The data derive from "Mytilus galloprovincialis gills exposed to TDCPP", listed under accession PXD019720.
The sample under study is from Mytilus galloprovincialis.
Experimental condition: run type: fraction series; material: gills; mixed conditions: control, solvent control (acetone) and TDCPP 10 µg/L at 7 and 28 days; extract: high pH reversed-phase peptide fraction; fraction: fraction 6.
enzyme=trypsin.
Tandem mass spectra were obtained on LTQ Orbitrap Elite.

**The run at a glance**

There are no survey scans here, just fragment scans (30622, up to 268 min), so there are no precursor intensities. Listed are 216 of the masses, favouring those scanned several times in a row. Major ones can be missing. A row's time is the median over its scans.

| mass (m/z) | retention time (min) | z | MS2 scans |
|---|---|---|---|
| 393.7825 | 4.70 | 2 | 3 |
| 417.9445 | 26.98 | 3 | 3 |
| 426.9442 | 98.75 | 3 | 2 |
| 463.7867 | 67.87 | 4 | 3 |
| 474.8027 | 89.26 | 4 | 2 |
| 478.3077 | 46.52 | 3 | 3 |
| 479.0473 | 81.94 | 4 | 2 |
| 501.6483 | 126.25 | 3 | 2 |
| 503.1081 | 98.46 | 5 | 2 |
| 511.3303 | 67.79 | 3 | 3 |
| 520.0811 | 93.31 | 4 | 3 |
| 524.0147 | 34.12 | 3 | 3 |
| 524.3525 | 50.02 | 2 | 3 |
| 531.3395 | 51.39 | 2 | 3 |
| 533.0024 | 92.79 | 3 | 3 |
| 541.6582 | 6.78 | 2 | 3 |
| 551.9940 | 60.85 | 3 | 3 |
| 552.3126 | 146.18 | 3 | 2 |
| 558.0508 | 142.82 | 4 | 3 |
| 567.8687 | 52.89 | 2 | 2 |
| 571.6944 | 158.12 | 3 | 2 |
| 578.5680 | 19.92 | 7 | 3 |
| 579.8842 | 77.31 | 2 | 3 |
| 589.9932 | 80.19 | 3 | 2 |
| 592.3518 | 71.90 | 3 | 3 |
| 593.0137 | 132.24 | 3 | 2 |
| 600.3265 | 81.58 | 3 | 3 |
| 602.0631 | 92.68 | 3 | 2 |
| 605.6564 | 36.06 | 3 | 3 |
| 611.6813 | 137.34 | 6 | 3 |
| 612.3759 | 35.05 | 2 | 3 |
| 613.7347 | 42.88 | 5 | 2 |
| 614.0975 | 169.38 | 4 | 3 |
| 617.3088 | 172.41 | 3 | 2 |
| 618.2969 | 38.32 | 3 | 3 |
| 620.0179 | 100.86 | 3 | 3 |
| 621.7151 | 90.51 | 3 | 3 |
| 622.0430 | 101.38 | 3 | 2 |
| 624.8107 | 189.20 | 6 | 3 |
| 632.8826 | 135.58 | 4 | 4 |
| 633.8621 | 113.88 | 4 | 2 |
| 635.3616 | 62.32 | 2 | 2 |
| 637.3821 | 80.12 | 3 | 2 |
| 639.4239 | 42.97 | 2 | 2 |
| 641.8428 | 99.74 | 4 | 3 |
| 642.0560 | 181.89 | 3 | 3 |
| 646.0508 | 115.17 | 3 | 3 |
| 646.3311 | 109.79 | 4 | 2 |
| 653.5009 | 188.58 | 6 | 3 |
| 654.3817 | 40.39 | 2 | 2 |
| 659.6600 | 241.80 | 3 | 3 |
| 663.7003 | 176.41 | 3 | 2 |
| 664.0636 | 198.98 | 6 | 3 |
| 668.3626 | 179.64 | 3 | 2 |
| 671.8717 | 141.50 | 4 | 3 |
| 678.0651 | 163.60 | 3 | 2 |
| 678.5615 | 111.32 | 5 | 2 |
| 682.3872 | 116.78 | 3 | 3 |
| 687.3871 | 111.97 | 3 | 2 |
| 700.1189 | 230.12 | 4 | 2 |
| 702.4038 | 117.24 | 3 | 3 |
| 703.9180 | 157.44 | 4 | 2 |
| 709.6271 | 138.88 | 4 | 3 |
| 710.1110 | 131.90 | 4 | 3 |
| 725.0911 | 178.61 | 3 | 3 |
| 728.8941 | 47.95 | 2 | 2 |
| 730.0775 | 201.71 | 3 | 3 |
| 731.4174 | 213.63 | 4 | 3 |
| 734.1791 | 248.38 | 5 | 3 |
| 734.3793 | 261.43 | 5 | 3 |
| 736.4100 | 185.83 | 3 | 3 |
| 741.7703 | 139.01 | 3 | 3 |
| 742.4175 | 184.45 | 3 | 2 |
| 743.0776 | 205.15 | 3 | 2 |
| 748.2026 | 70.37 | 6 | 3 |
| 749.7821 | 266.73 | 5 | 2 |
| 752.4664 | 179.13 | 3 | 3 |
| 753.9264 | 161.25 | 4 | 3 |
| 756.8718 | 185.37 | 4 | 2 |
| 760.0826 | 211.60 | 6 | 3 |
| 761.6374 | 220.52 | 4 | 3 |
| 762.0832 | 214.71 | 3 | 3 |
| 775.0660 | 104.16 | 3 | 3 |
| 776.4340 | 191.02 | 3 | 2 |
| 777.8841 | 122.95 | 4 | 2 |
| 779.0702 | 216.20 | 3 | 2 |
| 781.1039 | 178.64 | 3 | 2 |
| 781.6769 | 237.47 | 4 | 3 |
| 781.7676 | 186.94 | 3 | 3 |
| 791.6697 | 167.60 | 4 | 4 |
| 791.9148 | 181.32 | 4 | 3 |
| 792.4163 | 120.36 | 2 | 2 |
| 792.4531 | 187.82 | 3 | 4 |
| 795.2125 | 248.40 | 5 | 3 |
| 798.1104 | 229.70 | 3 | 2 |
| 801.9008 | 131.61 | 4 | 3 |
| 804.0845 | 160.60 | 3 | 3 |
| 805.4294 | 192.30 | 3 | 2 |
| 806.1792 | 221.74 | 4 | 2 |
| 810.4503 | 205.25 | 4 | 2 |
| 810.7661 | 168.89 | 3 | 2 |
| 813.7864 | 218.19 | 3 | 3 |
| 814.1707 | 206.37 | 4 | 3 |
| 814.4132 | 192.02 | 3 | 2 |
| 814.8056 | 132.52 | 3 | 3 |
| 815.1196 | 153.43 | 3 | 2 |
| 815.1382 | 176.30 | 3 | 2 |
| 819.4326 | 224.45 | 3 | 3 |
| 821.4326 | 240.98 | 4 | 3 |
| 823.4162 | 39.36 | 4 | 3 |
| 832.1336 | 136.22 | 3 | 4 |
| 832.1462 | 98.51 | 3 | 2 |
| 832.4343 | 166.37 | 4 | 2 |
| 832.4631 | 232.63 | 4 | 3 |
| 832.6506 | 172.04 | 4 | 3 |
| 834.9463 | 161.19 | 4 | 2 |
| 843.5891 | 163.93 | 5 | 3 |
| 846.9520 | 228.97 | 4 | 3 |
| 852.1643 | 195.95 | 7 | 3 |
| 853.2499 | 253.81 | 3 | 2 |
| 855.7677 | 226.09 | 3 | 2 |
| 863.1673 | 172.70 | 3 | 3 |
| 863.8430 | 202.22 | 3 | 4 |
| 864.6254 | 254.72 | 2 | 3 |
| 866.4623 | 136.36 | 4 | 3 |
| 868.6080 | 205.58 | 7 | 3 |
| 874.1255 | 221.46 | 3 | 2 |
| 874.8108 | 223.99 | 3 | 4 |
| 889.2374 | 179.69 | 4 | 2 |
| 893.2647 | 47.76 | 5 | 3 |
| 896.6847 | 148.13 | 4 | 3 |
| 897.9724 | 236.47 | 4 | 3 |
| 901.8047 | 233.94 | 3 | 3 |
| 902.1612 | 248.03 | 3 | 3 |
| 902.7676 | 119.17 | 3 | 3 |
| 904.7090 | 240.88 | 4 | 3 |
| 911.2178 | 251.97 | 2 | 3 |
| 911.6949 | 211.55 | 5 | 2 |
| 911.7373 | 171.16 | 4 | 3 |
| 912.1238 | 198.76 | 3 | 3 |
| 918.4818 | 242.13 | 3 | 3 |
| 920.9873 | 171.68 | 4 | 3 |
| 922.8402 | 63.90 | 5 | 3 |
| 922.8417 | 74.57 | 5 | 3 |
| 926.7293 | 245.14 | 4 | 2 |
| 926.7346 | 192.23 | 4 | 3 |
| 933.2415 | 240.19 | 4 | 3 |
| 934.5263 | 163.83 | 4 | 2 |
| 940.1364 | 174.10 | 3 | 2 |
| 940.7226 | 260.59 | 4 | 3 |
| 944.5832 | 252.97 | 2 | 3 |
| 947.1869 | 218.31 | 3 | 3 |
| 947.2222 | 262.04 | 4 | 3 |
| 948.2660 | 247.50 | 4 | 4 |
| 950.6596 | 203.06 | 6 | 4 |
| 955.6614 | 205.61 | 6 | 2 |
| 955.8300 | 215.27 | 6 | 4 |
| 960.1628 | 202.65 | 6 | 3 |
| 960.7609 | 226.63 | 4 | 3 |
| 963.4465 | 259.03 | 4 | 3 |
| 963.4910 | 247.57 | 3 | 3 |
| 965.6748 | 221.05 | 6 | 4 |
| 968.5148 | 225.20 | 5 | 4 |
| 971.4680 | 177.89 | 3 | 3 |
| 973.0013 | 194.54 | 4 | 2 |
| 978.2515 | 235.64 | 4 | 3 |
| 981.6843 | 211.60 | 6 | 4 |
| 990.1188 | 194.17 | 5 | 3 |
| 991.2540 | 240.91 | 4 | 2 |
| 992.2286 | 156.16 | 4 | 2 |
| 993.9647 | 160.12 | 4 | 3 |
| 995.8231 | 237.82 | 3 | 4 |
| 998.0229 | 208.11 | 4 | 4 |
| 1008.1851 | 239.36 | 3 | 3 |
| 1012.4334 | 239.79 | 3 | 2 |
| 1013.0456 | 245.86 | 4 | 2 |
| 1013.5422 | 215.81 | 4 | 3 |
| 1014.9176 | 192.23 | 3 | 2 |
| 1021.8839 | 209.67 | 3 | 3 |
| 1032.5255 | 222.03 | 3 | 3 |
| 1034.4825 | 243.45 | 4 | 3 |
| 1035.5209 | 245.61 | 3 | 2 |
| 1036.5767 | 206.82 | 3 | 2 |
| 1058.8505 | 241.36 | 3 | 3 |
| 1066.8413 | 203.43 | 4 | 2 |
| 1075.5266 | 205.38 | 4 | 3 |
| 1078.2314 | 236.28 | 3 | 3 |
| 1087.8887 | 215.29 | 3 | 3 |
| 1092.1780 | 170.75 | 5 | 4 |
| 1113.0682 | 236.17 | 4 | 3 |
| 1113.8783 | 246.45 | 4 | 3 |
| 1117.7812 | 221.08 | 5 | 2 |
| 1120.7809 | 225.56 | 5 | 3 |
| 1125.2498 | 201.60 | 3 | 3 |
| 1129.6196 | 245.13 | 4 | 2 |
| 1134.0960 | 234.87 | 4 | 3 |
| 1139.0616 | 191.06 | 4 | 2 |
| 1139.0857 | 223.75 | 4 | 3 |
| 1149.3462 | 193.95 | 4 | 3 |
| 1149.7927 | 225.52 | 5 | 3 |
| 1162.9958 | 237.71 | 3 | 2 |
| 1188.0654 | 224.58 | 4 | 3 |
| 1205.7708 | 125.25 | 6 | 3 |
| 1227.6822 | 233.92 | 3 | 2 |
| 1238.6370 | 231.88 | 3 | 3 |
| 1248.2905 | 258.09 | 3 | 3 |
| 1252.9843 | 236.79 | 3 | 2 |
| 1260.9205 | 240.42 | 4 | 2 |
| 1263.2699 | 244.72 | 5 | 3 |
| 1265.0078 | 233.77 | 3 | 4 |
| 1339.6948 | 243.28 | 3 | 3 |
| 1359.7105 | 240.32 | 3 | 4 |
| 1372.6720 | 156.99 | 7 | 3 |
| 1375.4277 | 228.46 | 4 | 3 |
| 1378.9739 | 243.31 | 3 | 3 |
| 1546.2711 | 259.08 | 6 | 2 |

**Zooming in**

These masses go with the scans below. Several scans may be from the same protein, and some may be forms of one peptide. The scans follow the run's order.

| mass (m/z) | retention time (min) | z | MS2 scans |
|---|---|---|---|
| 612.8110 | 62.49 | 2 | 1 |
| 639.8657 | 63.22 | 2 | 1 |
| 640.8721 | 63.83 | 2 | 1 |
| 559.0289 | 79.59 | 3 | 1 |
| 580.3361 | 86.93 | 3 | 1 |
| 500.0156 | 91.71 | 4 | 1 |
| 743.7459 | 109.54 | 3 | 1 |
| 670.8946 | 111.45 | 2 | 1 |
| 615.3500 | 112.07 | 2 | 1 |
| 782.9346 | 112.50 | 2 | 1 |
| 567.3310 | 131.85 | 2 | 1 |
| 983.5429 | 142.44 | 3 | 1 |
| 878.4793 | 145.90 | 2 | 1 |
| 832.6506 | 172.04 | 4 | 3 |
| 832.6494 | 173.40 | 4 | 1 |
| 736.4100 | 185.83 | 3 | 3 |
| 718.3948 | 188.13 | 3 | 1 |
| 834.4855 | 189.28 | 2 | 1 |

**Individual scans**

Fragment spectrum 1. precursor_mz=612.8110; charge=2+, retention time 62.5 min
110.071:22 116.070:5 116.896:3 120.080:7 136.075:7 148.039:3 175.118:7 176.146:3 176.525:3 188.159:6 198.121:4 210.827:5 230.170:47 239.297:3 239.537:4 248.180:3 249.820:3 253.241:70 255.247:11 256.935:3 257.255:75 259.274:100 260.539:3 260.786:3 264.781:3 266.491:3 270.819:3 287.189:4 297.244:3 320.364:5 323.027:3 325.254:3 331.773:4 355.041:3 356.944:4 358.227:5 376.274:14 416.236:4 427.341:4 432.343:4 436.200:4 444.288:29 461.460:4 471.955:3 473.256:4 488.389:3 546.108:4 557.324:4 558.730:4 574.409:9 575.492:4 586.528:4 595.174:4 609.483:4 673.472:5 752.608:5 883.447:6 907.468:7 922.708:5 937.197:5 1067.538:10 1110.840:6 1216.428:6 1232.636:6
Possible sequences: not identified

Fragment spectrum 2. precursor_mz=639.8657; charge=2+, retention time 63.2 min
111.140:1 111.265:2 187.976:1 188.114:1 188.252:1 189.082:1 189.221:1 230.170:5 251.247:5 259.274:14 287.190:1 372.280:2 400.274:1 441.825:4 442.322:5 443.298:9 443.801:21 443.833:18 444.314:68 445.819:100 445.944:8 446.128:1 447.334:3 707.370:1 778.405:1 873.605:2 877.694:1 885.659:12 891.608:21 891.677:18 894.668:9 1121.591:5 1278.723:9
Possible sequences:
* [+229.1629]-GLTAGGC[+57.0215]GK[+229.1629] (good)
From: Uncharacterized protein (MGAL_10B072789, A0A8B6E2R8)
Peak assignments: 230.17 [tag ion]; 287.19 [b1]; 372.28 [a2]; 400.27 [b2]; 707.37 [y5]; 778.41 [y6]; 1278.72 [parent]

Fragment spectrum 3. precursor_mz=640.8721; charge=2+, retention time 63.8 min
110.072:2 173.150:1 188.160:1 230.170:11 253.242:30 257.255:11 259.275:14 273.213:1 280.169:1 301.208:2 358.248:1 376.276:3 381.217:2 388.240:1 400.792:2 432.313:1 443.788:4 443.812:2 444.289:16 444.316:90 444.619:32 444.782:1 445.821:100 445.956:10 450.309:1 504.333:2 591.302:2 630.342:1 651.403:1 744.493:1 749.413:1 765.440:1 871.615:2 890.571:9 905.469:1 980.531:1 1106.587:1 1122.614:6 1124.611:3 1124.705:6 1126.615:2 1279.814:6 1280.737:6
Possible sequences:
* [+229.1629]-ASQNFGAK[+229.1629] (good)
From: Antiviral helicase SKI2 (MGAL_10B066101, A0A8B6H8I8)
Peak assignments: 230.17 [tag ion]; 273.21 [a1]; 301.21 [b1]; 376.28 [y1]; 388.24 [b2]; 504.33 [y3]; 630.34 [b4]; 651.40 [y4]; 765.44 [y5]; 905.47 [b7]; 980.53 [y7]; 1280.74 [parent]

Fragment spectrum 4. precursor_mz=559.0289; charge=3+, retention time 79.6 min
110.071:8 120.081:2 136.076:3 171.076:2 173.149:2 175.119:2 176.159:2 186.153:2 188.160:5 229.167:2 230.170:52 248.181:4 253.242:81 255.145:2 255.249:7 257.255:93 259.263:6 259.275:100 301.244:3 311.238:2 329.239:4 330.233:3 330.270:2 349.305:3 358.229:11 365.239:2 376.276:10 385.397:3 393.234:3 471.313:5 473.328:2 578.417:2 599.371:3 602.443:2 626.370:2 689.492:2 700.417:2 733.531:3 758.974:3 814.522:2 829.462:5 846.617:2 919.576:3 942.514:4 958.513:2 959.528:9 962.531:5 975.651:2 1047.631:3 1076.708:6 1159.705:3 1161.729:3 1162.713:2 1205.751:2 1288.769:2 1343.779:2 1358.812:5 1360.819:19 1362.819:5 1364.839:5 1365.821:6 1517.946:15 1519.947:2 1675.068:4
Possible sequences:
* [+229.1629]-QQITEK[+229.1629]LK[+229.1629] (good)
From: Uncharacterized protein (MGAL_10B030111, A0A8B6H0H8)
Peak assignments: 230.17 [tag ion]; 330.23 [a1]; 358.23 [b1]; 376.28 [y1]; 599.37 [b3]; 700.42 [b4]; 829.46 [b5]; 846.62 [y3]; 975.65 [y4]; 1076.71 [y5]; 1675.07 [parent]

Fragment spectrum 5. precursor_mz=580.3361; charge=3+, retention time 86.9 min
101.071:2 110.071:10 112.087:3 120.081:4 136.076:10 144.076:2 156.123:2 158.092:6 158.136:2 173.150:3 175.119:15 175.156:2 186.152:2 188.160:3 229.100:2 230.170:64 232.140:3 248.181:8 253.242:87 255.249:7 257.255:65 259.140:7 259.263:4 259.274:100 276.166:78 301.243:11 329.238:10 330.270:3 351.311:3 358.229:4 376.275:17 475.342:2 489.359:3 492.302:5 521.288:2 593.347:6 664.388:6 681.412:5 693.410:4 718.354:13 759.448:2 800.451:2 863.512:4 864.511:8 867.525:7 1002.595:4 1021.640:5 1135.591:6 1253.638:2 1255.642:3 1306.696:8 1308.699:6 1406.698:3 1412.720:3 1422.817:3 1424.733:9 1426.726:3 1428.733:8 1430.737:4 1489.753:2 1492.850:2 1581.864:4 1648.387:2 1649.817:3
Possible sequences:
* [+229.1629]-VYTAK[+229.1629]PMVDTR (firm)
From: Cilia- and flagella-associated protein 97 (MGAL_10B037556, A0A8B6G465)
Peak assignments: 112.09 [R-NH3 immonium]; 136.08 [Y immonium]; 158.09 [y1-NH3]; 175.12 [y1]; 230.17 [tag ion]; 259.14 [y2-NH3]; 276.17 [y2]; 301.24 [a1]; 329.24 [b1]; 492.30 [b2]; 593.35 [b3]; 664.39 [b4]; 693.41 [internal YTAK[+229.1629]]; 718.35 [y6]; 1021.64 [b5]

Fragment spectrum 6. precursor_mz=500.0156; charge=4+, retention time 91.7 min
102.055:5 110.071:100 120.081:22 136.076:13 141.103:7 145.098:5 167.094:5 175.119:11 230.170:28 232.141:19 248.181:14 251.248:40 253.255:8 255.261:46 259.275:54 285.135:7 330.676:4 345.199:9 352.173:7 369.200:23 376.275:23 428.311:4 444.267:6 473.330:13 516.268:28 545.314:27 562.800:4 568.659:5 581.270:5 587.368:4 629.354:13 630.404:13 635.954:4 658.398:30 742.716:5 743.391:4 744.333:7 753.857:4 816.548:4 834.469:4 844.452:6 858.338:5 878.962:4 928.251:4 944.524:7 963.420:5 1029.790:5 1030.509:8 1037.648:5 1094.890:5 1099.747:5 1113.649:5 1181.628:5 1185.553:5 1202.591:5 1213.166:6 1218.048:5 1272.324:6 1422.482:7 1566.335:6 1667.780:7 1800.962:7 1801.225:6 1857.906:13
Possible sequences:
* [+229.1629]-DVTLHTATGENLFHGR (firm)
From: KY-like immunoglobulin-like domain-containing protein (MGAL_10B000226, A0A8B6E6F7)
Peak assignments: 102.06 [E immonium]; 110.07 [H immonium]; 120.08 [F immonium]; 175.12 [y1]; 230.17 [tag ion]; 232.14 [y2]; 285.14 [internal FH]; 345.20 [b1]; 352.17 [y3-NH3]; 369.20 [y3]; 444.27 [b2]; 516.27 [y4]; 545.31 [b3]; 629.35 [y5]; 630.40 [a4]; 658.40 [b4]; 743.39 [y6]; 1030.51 [y9]; 1202.59 [y11]

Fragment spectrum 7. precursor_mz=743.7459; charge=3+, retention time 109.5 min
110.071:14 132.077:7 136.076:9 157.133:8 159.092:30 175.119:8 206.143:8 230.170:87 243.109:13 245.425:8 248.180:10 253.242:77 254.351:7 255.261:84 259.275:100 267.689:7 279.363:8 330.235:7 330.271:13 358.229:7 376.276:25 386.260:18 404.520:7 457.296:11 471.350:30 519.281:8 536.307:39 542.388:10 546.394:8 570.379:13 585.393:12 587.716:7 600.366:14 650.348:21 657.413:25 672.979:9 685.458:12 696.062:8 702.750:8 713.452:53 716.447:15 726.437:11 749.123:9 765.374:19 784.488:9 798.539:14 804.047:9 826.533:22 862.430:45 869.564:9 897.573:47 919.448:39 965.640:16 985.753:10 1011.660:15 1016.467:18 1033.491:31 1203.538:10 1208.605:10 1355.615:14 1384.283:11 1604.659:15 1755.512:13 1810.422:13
Possible sequences:
* LK[+229.1629]NQIALWNGPDNC[+57.0215]K[+229.1629] (firm)
From: Uncharacterized protein (MGAL_10B060991, A0A8B6EX90)
Peak assignments: 159.09 [W immonium]; 230.17 [tag ion]; 376.28 [y1]; 471.35 [b2]; 519.28 [y2-NH3]; 536.31 [y2]; 585.39 [b3]; 600.37 [internal K[+229.1629]NQ]; 650.35 [y3]; 685.46 [a4]; 713.45 [b4]; 765.37 [y4]; 798.54 [a5]; 826.53 [b5]; 862.43 [y5]; 897.57 [b6]; 919.45 [y6]; 1016.47 [y7-NH3]; 1033.49 [y7]

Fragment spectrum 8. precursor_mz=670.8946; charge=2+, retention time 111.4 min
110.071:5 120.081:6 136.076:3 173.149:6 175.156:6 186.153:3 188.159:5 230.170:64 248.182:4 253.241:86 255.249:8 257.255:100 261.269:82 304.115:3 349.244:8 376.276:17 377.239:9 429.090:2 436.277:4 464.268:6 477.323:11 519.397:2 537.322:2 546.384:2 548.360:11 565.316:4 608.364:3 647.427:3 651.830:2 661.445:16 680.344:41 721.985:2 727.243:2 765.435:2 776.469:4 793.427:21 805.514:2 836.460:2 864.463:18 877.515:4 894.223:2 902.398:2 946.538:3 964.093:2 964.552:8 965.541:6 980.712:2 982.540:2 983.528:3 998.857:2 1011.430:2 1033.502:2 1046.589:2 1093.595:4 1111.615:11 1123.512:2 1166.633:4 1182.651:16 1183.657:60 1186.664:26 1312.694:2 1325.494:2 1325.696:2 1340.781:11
Possible sequences:
* [+229.1629]-FSTDLATK[+229.1629] (firm)
From: Alpha-mannosidase (MGAL_10B028265, A0A8B6FCA2)
Peak assignments: 120.08 [F immonium]; 230.17 [tag ion]; 304.12 [internal STD]; 349.24 [a1]; 376.28 [y1]; 377.24 [b1]; 436.28 [a2]; 464.27 [b2]; 477.32 [y2]; 537.32 [a3]; 548.36 [y3]; 565.32 [b3]; 661.45 [y4]; 680.34 [b4]; 765.44 [a5]; 776.47 [y5]; 793.43 [b5]; 864.46 [b6]; 877.52 [y6]; 946.54 [y7-H2O]; 964.55 [y7]; 1340.78 [parent]

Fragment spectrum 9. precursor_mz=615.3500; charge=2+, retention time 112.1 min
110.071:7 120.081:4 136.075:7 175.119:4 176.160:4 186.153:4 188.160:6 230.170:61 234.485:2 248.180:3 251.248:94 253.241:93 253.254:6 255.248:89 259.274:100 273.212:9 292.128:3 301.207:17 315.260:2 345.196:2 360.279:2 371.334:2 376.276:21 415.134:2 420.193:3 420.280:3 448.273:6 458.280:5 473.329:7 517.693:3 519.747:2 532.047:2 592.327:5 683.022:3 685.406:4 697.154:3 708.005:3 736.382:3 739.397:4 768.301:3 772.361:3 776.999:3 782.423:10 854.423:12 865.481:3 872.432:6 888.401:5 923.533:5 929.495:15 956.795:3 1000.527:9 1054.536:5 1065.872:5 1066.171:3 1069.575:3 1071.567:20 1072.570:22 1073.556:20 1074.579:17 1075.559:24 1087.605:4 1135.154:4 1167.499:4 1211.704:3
Possible sequences:
* [+229.1629]-AFGSFDK[+229.1629] (tentative)
From: EF-hand domain-containing protein (MGAL_10B021726, A0A8B6FAA7), if the peptide is right
Peak assignments: 120.08 [F immonium]; 230.17 [tag ion]; 273.21 [a1]; 301.21 [b1]; 376.28 [y1]; 420.28 [a2]; 448.27 [b2]; 592.33 [b4]; 739.40 [b5]; 782.42 [y5]; 854.42 [b6]; 929.50 [y6]

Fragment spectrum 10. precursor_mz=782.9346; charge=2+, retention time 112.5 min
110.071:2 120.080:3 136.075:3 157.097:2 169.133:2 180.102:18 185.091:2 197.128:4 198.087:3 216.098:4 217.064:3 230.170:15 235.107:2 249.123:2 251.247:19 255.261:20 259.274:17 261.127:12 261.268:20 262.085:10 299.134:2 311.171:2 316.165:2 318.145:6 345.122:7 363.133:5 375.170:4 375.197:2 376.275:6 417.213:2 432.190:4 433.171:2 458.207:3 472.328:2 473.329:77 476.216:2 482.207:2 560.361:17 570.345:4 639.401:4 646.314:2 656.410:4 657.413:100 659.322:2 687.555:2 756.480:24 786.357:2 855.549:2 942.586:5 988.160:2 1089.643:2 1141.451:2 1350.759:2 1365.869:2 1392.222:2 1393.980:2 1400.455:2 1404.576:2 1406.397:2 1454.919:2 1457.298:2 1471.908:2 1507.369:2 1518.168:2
Possible sequences:
* IM[+15.9949]NTFSVVPSPK[+229.1629] (firm)
From: Tubulin beta chain (MGAL_10B065237, A0A8B6EYF6)
Peak assignments: 120.08 [F immonium]; 157.10 [internal PS-CO]; 185.09 [internal PS]; 197.13 [b2-CH4SO]; 198.09 [internal NT-H2O]; 216.10 [internal NT]; 230.17 [tag ion]; 235.11 [internal FS]; 249.12 [internal TF]; 261.13 [b2]; 262.09 [internal M[+15.9949]N]; 311.17 [b3-CH4SO]; 345.12 [internal M[+15.9949]NT-H2O]; 363.13 [internal M[+15.9949]NT]; 375.17 [b3]; 376.28 [y1]; 458.21 [b4-H2O]; 473.33 [y2]; 476.22 [b4]; 560.36 [y3]; 639.40 [y4-H2O]; 657.41 [y4]; 756.48 [y5]; 855.55 [y6]; 942.59 [y7]; 1089.64 [y8]

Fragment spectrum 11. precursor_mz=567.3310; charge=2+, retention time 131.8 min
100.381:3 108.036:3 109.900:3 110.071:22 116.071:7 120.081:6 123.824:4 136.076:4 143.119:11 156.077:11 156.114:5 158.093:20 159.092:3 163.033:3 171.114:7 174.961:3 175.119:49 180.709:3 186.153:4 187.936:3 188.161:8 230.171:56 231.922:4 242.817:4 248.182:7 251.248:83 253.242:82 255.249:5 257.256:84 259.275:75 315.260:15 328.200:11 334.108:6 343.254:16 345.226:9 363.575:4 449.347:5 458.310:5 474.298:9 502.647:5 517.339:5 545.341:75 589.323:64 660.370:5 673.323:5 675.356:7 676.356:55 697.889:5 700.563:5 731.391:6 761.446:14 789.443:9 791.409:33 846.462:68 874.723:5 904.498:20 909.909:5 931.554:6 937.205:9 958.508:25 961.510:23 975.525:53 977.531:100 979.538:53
Possible sequences:
* [+229.1629]-LMDSIGLR (firm)
From: EF-hand domain-containing protein (MGAL_10B021726, A0A8B6FAA7)
Peak assignments: 158.09 [y1-NH3]; 175.12 [y1]; 230.17 [tag ion]; 315.26 [a1]; 328.20 [y3-NH3]; 334.11 [internal MDS]; 343.25 [b1]; 345.23 [y3]; 458.31 [y4]; 474.30 [b2]; 545.34 [y5]; 589.32 [b3]; 660.37 [y6]; 676.36 [b4]; 761.45 [a5]; 789.44 [b5]; 791.41 [y7]; 846.46 [b6]

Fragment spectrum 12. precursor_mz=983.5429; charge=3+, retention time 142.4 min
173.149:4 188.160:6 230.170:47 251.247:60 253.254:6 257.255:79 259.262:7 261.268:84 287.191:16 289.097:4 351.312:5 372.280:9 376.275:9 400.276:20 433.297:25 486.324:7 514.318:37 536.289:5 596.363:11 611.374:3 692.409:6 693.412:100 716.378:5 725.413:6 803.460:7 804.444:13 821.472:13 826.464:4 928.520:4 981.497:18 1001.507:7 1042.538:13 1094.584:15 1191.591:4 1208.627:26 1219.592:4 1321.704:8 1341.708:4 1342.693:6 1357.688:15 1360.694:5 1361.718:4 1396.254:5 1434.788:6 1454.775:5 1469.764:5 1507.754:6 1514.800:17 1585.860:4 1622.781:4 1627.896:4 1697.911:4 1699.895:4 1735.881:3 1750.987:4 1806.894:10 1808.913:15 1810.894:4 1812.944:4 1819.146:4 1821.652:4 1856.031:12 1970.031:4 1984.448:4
Possible sequences:
* [+229.1629]-GLNPNTTDK[+229.1629]DLINLC[+57.0215]QPYGK[+229.1629] (firm)
From: RRM domain-containing protein (MGAL_10B046523, A0A8B6ELI7)
Peak assignments: 230.17 [tag ion]; 287.19 [b1]; 289.10 [internal C[+57.0215]Q]; 372.28 [a2]; 376.28 [y1]; 400.28 [b2]; 433.30 [y2]; 486.32 [a3]; 514.32 [b3]; 596.36 [y3]; 611.37 [b4]; 693.41 [y4]; 725.41 [b5]; 804.44 [y5-NH3]; 821.47 [y5]; 826.46 [b6]; 981.50 [y6]; 1042.54 [b8]; 1094.58 [y7]; 1191.59 [y8-NH3]; 1208.63 [y8]; 1321.70 [y9]; 1434.79 [y10]; 1627.90 [b11]

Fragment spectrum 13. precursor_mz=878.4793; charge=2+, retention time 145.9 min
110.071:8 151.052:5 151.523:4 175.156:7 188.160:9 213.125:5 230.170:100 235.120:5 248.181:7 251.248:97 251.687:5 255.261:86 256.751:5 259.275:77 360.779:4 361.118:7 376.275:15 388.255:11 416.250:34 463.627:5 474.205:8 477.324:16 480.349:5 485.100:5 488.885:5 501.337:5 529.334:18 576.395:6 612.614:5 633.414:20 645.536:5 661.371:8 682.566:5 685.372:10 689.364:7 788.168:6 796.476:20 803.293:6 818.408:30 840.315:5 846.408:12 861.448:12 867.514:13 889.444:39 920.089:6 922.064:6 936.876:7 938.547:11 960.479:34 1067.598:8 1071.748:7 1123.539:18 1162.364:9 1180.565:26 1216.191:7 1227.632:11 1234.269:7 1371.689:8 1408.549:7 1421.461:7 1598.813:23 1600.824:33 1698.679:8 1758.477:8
Possible sequences:
* [+229.1629]-WIC[+57.0215]EAAYGVTK[+229.1629] (firm)
From: KY-like immunoglobulin-like domain-containing protein (MGAL_10B000226, A0A8B6E6F7)
Peak assignments: 230.17 [tag ion]; 361.12 [internal C[+57.0215]EA]; 376.28 [y1]; 388.26 [a1]; 416.25 [b1]; 474.21 [internal IC[+57.0215]EA]; 477.32 [y2]; 501.34 [a2]; 529.33 [b2]; 576.40 [y3]; 633.41 [y4]; 661.37 [a3]; 689.36 [b3]; 796.48 [y5]; 818.41 [b4]; 861.45 [a5]; 867.51 [y6]; 889.44 [b5]; 938.55 [y7]; 960.48 [b6]; 1067.60 [y8]; 1123.54 [b7]; 1180.57 [b8]; 1227.63 [y9]

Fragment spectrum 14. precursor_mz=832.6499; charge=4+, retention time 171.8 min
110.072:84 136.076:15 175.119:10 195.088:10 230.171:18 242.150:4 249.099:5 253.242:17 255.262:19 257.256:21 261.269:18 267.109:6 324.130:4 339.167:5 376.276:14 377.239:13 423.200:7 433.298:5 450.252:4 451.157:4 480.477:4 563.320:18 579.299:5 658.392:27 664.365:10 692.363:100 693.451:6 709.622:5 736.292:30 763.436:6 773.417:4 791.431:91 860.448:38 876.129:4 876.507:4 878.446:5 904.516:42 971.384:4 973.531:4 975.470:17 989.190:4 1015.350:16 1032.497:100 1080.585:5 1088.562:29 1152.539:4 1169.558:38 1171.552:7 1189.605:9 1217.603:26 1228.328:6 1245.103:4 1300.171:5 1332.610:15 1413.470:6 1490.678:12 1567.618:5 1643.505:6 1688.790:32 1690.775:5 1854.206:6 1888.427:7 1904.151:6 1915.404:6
Possible sequences:
* [+229.1629]-FWEVIS[-18.0106]DEHGIDPTGTYHGDSDLQLER (fair)
* [+229.1629]-FWEVISD[-18.0106]EHGIDPTGTYHGDSDLQLER (speculative)
Same sequence; the site is what is uncertain.
From: Tubulin beta chain (MGAL_10B065237, A0A8B6EYF6)
Peak assignments, taking the likeliest candidate: 110.07 [H immonium]; 136.08 [Y immonium]; 175.12 [y1]; 195.09 [internal HG]; 230.17 [tag ion]; 242.15 [internal LQ]; 249.10 [internal EH-H2O]; 267.11 [internal EH]; 324.13 [internal EHG]; 377.24 [b1]; 423.20 [internal HGID]; 451.16 [internal S[-18.0106]DEH]; 563.32 [b2]; 658.39 [y5]; 664.37 [a3]; 692.36 [b3]; 763.44 [a4]; 773.42 [y6]; 791.43 [b4]; 860.45 [y7]; 904.52 [b5]; 973.53 [b6]; 975.47 [y8]; 1032.50 [y9]; 1088.56 [b7]; 1152.54 [y10-NH3]; 1169.56 [y10]; 1189.61 [a8]; 1217.60 [b8]; 1332.61 [y11]; 1490.68 [y13]; 1688.79 [y15]

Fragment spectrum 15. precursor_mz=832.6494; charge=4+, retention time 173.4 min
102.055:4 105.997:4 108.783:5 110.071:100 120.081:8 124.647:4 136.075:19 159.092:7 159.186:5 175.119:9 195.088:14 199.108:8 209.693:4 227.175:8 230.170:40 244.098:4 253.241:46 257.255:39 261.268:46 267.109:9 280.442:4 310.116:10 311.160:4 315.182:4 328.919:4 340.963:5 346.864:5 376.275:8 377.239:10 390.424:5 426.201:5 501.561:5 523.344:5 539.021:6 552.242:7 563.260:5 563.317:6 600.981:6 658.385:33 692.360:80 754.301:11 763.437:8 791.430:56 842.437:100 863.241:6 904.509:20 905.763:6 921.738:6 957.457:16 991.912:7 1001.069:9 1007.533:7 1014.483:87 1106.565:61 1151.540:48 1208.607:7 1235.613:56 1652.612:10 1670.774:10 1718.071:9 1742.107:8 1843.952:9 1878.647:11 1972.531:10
Possible sequences:
* [+229.1629]-FWEVISDEHGIDPTGTYHGDS[-18.0106]DLQLER (fair)
* [+229.1629]-FWEVISDEHGIDPTGTYHGDSD[-18.0106]LQLER (speculative)
Same sequence; the site is what is uncertain.
From: Tubulin beta chain (MGAL_10B065237, A0A8B6EYF6)
Peak assignments, taking the likeliest candidate: 102.06 [E immonium]; 110.07 [H immonium]; 120.08 [F immonium]; 136.08 [Y immonium]; 159.09 [W immonium]; 175.12 [y1]; 195.09 [internal HG]; 199.11 [internal PT]; 230.17 [tag ion]; 267.11 [internal EH]; 310.12 [internal HGD]; 377.24 [b1]; 426.20 [internal S[-18.0106]DLQ]; 563.32 [b2]; 658.39 [y5]; 692.36 [b3]; 763.44 [a4]; 791.43 [b4]; 842.44 [y7]; 904.51 [b5]; 957.46 [y8]; 1014.48 [y9]; 1106.57 [b7]; 1151.54 [y10]; 1235.61 [b8]; 1670.77 [y15]

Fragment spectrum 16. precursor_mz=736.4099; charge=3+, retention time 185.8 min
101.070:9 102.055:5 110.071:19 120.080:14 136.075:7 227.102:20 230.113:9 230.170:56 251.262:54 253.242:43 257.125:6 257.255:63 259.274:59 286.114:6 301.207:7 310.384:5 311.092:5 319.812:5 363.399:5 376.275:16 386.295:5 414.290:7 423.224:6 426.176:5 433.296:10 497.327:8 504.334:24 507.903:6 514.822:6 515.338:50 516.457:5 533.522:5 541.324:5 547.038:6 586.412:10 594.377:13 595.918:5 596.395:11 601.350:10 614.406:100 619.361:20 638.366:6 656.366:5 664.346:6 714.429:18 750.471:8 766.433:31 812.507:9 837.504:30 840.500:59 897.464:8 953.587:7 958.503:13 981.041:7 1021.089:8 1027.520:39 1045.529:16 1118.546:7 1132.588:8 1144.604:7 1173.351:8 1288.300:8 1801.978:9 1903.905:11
Possible sequences: unassigned

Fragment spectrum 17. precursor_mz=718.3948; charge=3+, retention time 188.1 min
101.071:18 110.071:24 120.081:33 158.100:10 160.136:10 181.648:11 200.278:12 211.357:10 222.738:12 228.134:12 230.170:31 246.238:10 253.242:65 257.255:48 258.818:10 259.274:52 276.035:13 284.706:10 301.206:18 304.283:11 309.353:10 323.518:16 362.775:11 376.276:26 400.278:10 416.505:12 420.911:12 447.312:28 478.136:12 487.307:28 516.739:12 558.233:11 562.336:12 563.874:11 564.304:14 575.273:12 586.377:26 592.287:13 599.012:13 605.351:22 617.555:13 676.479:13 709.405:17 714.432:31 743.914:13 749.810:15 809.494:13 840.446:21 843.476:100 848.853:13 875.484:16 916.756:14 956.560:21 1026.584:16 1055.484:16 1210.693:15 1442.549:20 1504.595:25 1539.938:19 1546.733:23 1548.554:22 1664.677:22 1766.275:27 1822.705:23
Possible sequences:
* [+229.1629]-AVSVQELTQQMFDAK[+229.1629] (firm)
From: a variant or close relative of Tubulin beta chain (MGAL_10B065237, A0A8B6EYF6)
Peak assignments: 101.07 [Q immonium]; 120.08 [F immonium]; 230.17 [tag ion]; 301.21 [b1]; 376.28 [y1]; 400.28 [b2]; 447.31 [y2]; 487.31 [b3]; 562.34 [y3]; 586.38 [b4]; 709.41 [y4]; 714.43 [b5]; 840.45 [y5]; 843.48 [b6]; 956.56 [b7]

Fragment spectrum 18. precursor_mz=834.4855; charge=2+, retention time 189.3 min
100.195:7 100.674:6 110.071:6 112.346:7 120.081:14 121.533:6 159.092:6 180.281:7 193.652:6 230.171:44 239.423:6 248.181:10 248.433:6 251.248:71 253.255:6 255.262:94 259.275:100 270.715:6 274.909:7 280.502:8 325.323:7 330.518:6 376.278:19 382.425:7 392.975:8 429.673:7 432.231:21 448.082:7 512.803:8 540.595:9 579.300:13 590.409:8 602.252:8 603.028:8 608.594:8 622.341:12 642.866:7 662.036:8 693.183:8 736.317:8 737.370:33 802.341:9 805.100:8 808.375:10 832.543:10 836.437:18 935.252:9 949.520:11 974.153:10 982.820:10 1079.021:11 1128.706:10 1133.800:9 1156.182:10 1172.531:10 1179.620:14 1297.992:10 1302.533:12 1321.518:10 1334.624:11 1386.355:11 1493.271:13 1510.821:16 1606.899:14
Possible sequences:
* [+229.1629]-SDFASVLETLK[+229.1629] (firm)
From: NAD(P)H-hydrate epimerase (MGAL_10B002647, A0A8B6BJM8)
Peak assignments: 120.08 [F immonium]; 230.17 [tag ion]; 376.28 [y1]; 432.23 [b2]; 579.30 [b3]; 590.41 [y3]; 737.37 [b5]; 832.54 [y5]; 836.44 [b6]; 949.52 [b7]; 1179.62 [b9]

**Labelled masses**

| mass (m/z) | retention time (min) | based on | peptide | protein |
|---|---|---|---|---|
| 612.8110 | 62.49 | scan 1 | unknown | - |
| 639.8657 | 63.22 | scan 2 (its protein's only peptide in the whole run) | [+229.1629]-GLTAGGC[+57.0215]GK[+229.1629] | Uncharacterized protein (A0A8B6E2R8) (rests on one peptide) |
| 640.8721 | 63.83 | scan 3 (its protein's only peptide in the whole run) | [+229.1629]-ASQNFGAK[+229.1629] | Antiviral helicase SKI2 (A0A8B6H8I8) (rests on one peptide) |
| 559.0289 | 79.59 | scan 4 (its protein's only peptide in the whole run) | [+229.1629]-QQITEK[+229.1629]LK[+229.1629] | Uncharacterized protein (A0A8B6H0H8) (rests on one peptide) |
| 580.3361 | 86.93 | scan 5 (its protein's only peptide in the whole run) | [+229.1629]-VYTAK[+229.1629]PMVDTR | Cilia- and flagella-associated protein 97 (A0A8B6G465) (rests on one peptide) |
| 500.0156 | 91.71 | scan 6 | [+229.1629]-DVTLHTATGENLFHGR | KY-like immunoglobulin-like domain-containing protein (A0A8B6E6F7) |
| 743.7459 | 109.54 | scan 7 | LK[+229.1629]NQIALWNGPDNC[+57.0215]K[+229.1629] | Uncharacterized protein (A0A8B6EX90) |
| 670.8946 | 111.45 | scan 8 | [+229.1629]-FSTDLATK[+229.1629] | Alpha-mannosidase (A0A8B6FCA2) |
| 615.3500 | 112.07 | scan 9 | [+229.1629]-AFGSFDK[+229.1629] (uncertain) | EF-hand domain-containing protein (A0A8B6FAA7), if the peptide is right |
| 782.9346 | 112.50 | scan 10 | IM[+15.9949]NTFSVVPSPK[+229.1629] | Tubulin beta chain (A0A8B6EYF6) |
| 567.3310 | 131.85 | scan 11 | [+229.1629]-LMDSIGLR | EF-hand domain-containing protein (A0A8B6FAA7) |
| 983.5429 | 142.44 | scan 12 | [+229.1629]-GLNPNTTDK[+229.1629]DLINLC[+57.0215]QPYGK[+229.1629] | RRM domain-containing protein (A0A8B6ELI7) |
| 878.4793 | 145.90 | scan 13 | [+229.1629]-WIC[+57.0215]EAAYGVTK[+229.1629] | KY-like immunoglobulin-like domain-containing protein (A0A8B6E6F7) |
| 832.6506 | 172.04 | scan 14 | [+229.1629]-FWEVIS[-18.0106]DEHGIDPTGTYHGDSDLQLER (site uncertain) | Tubulin beta chain (A0A8B6EYF6) |
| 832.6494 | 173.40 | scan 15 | [+229.1629]-FWEVISDEHGIDPTGTYHGDS[-18.0106]DLQLER (site uncertain) | Tubulin beta chain (A0A8B6EYF6) |
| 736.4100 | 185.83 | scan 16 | unknown | - |
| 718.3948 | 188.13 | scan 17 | [+229.1629]-AVSVQELTQQMFDAK[+229.1629] | a variant or close relative of Tubulin beta chain (A0A8B6EYF6) |
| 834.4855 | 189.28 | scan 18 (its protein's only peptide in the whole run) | [+229.1629]-SDFASVLETLK[+229.1629] | NAD(P)H-hydrate epimerase (A0A8B6BJM8) (rests on one peptide) |

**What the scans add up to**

- Scans 6 and 13: 2 peptides of KY-like immunoglobulin-like domain-containing protein (MGAL_10B000226, A0A8B6E6F7). These scans cover residues 226-236 and 916-931 of its 1090 residues.
- Scans 10, 14, 15 and 17: 3 peptides of Tubulin beta chain (MGAL_10B065237, A0A8B6EYF6) or of its close relatives.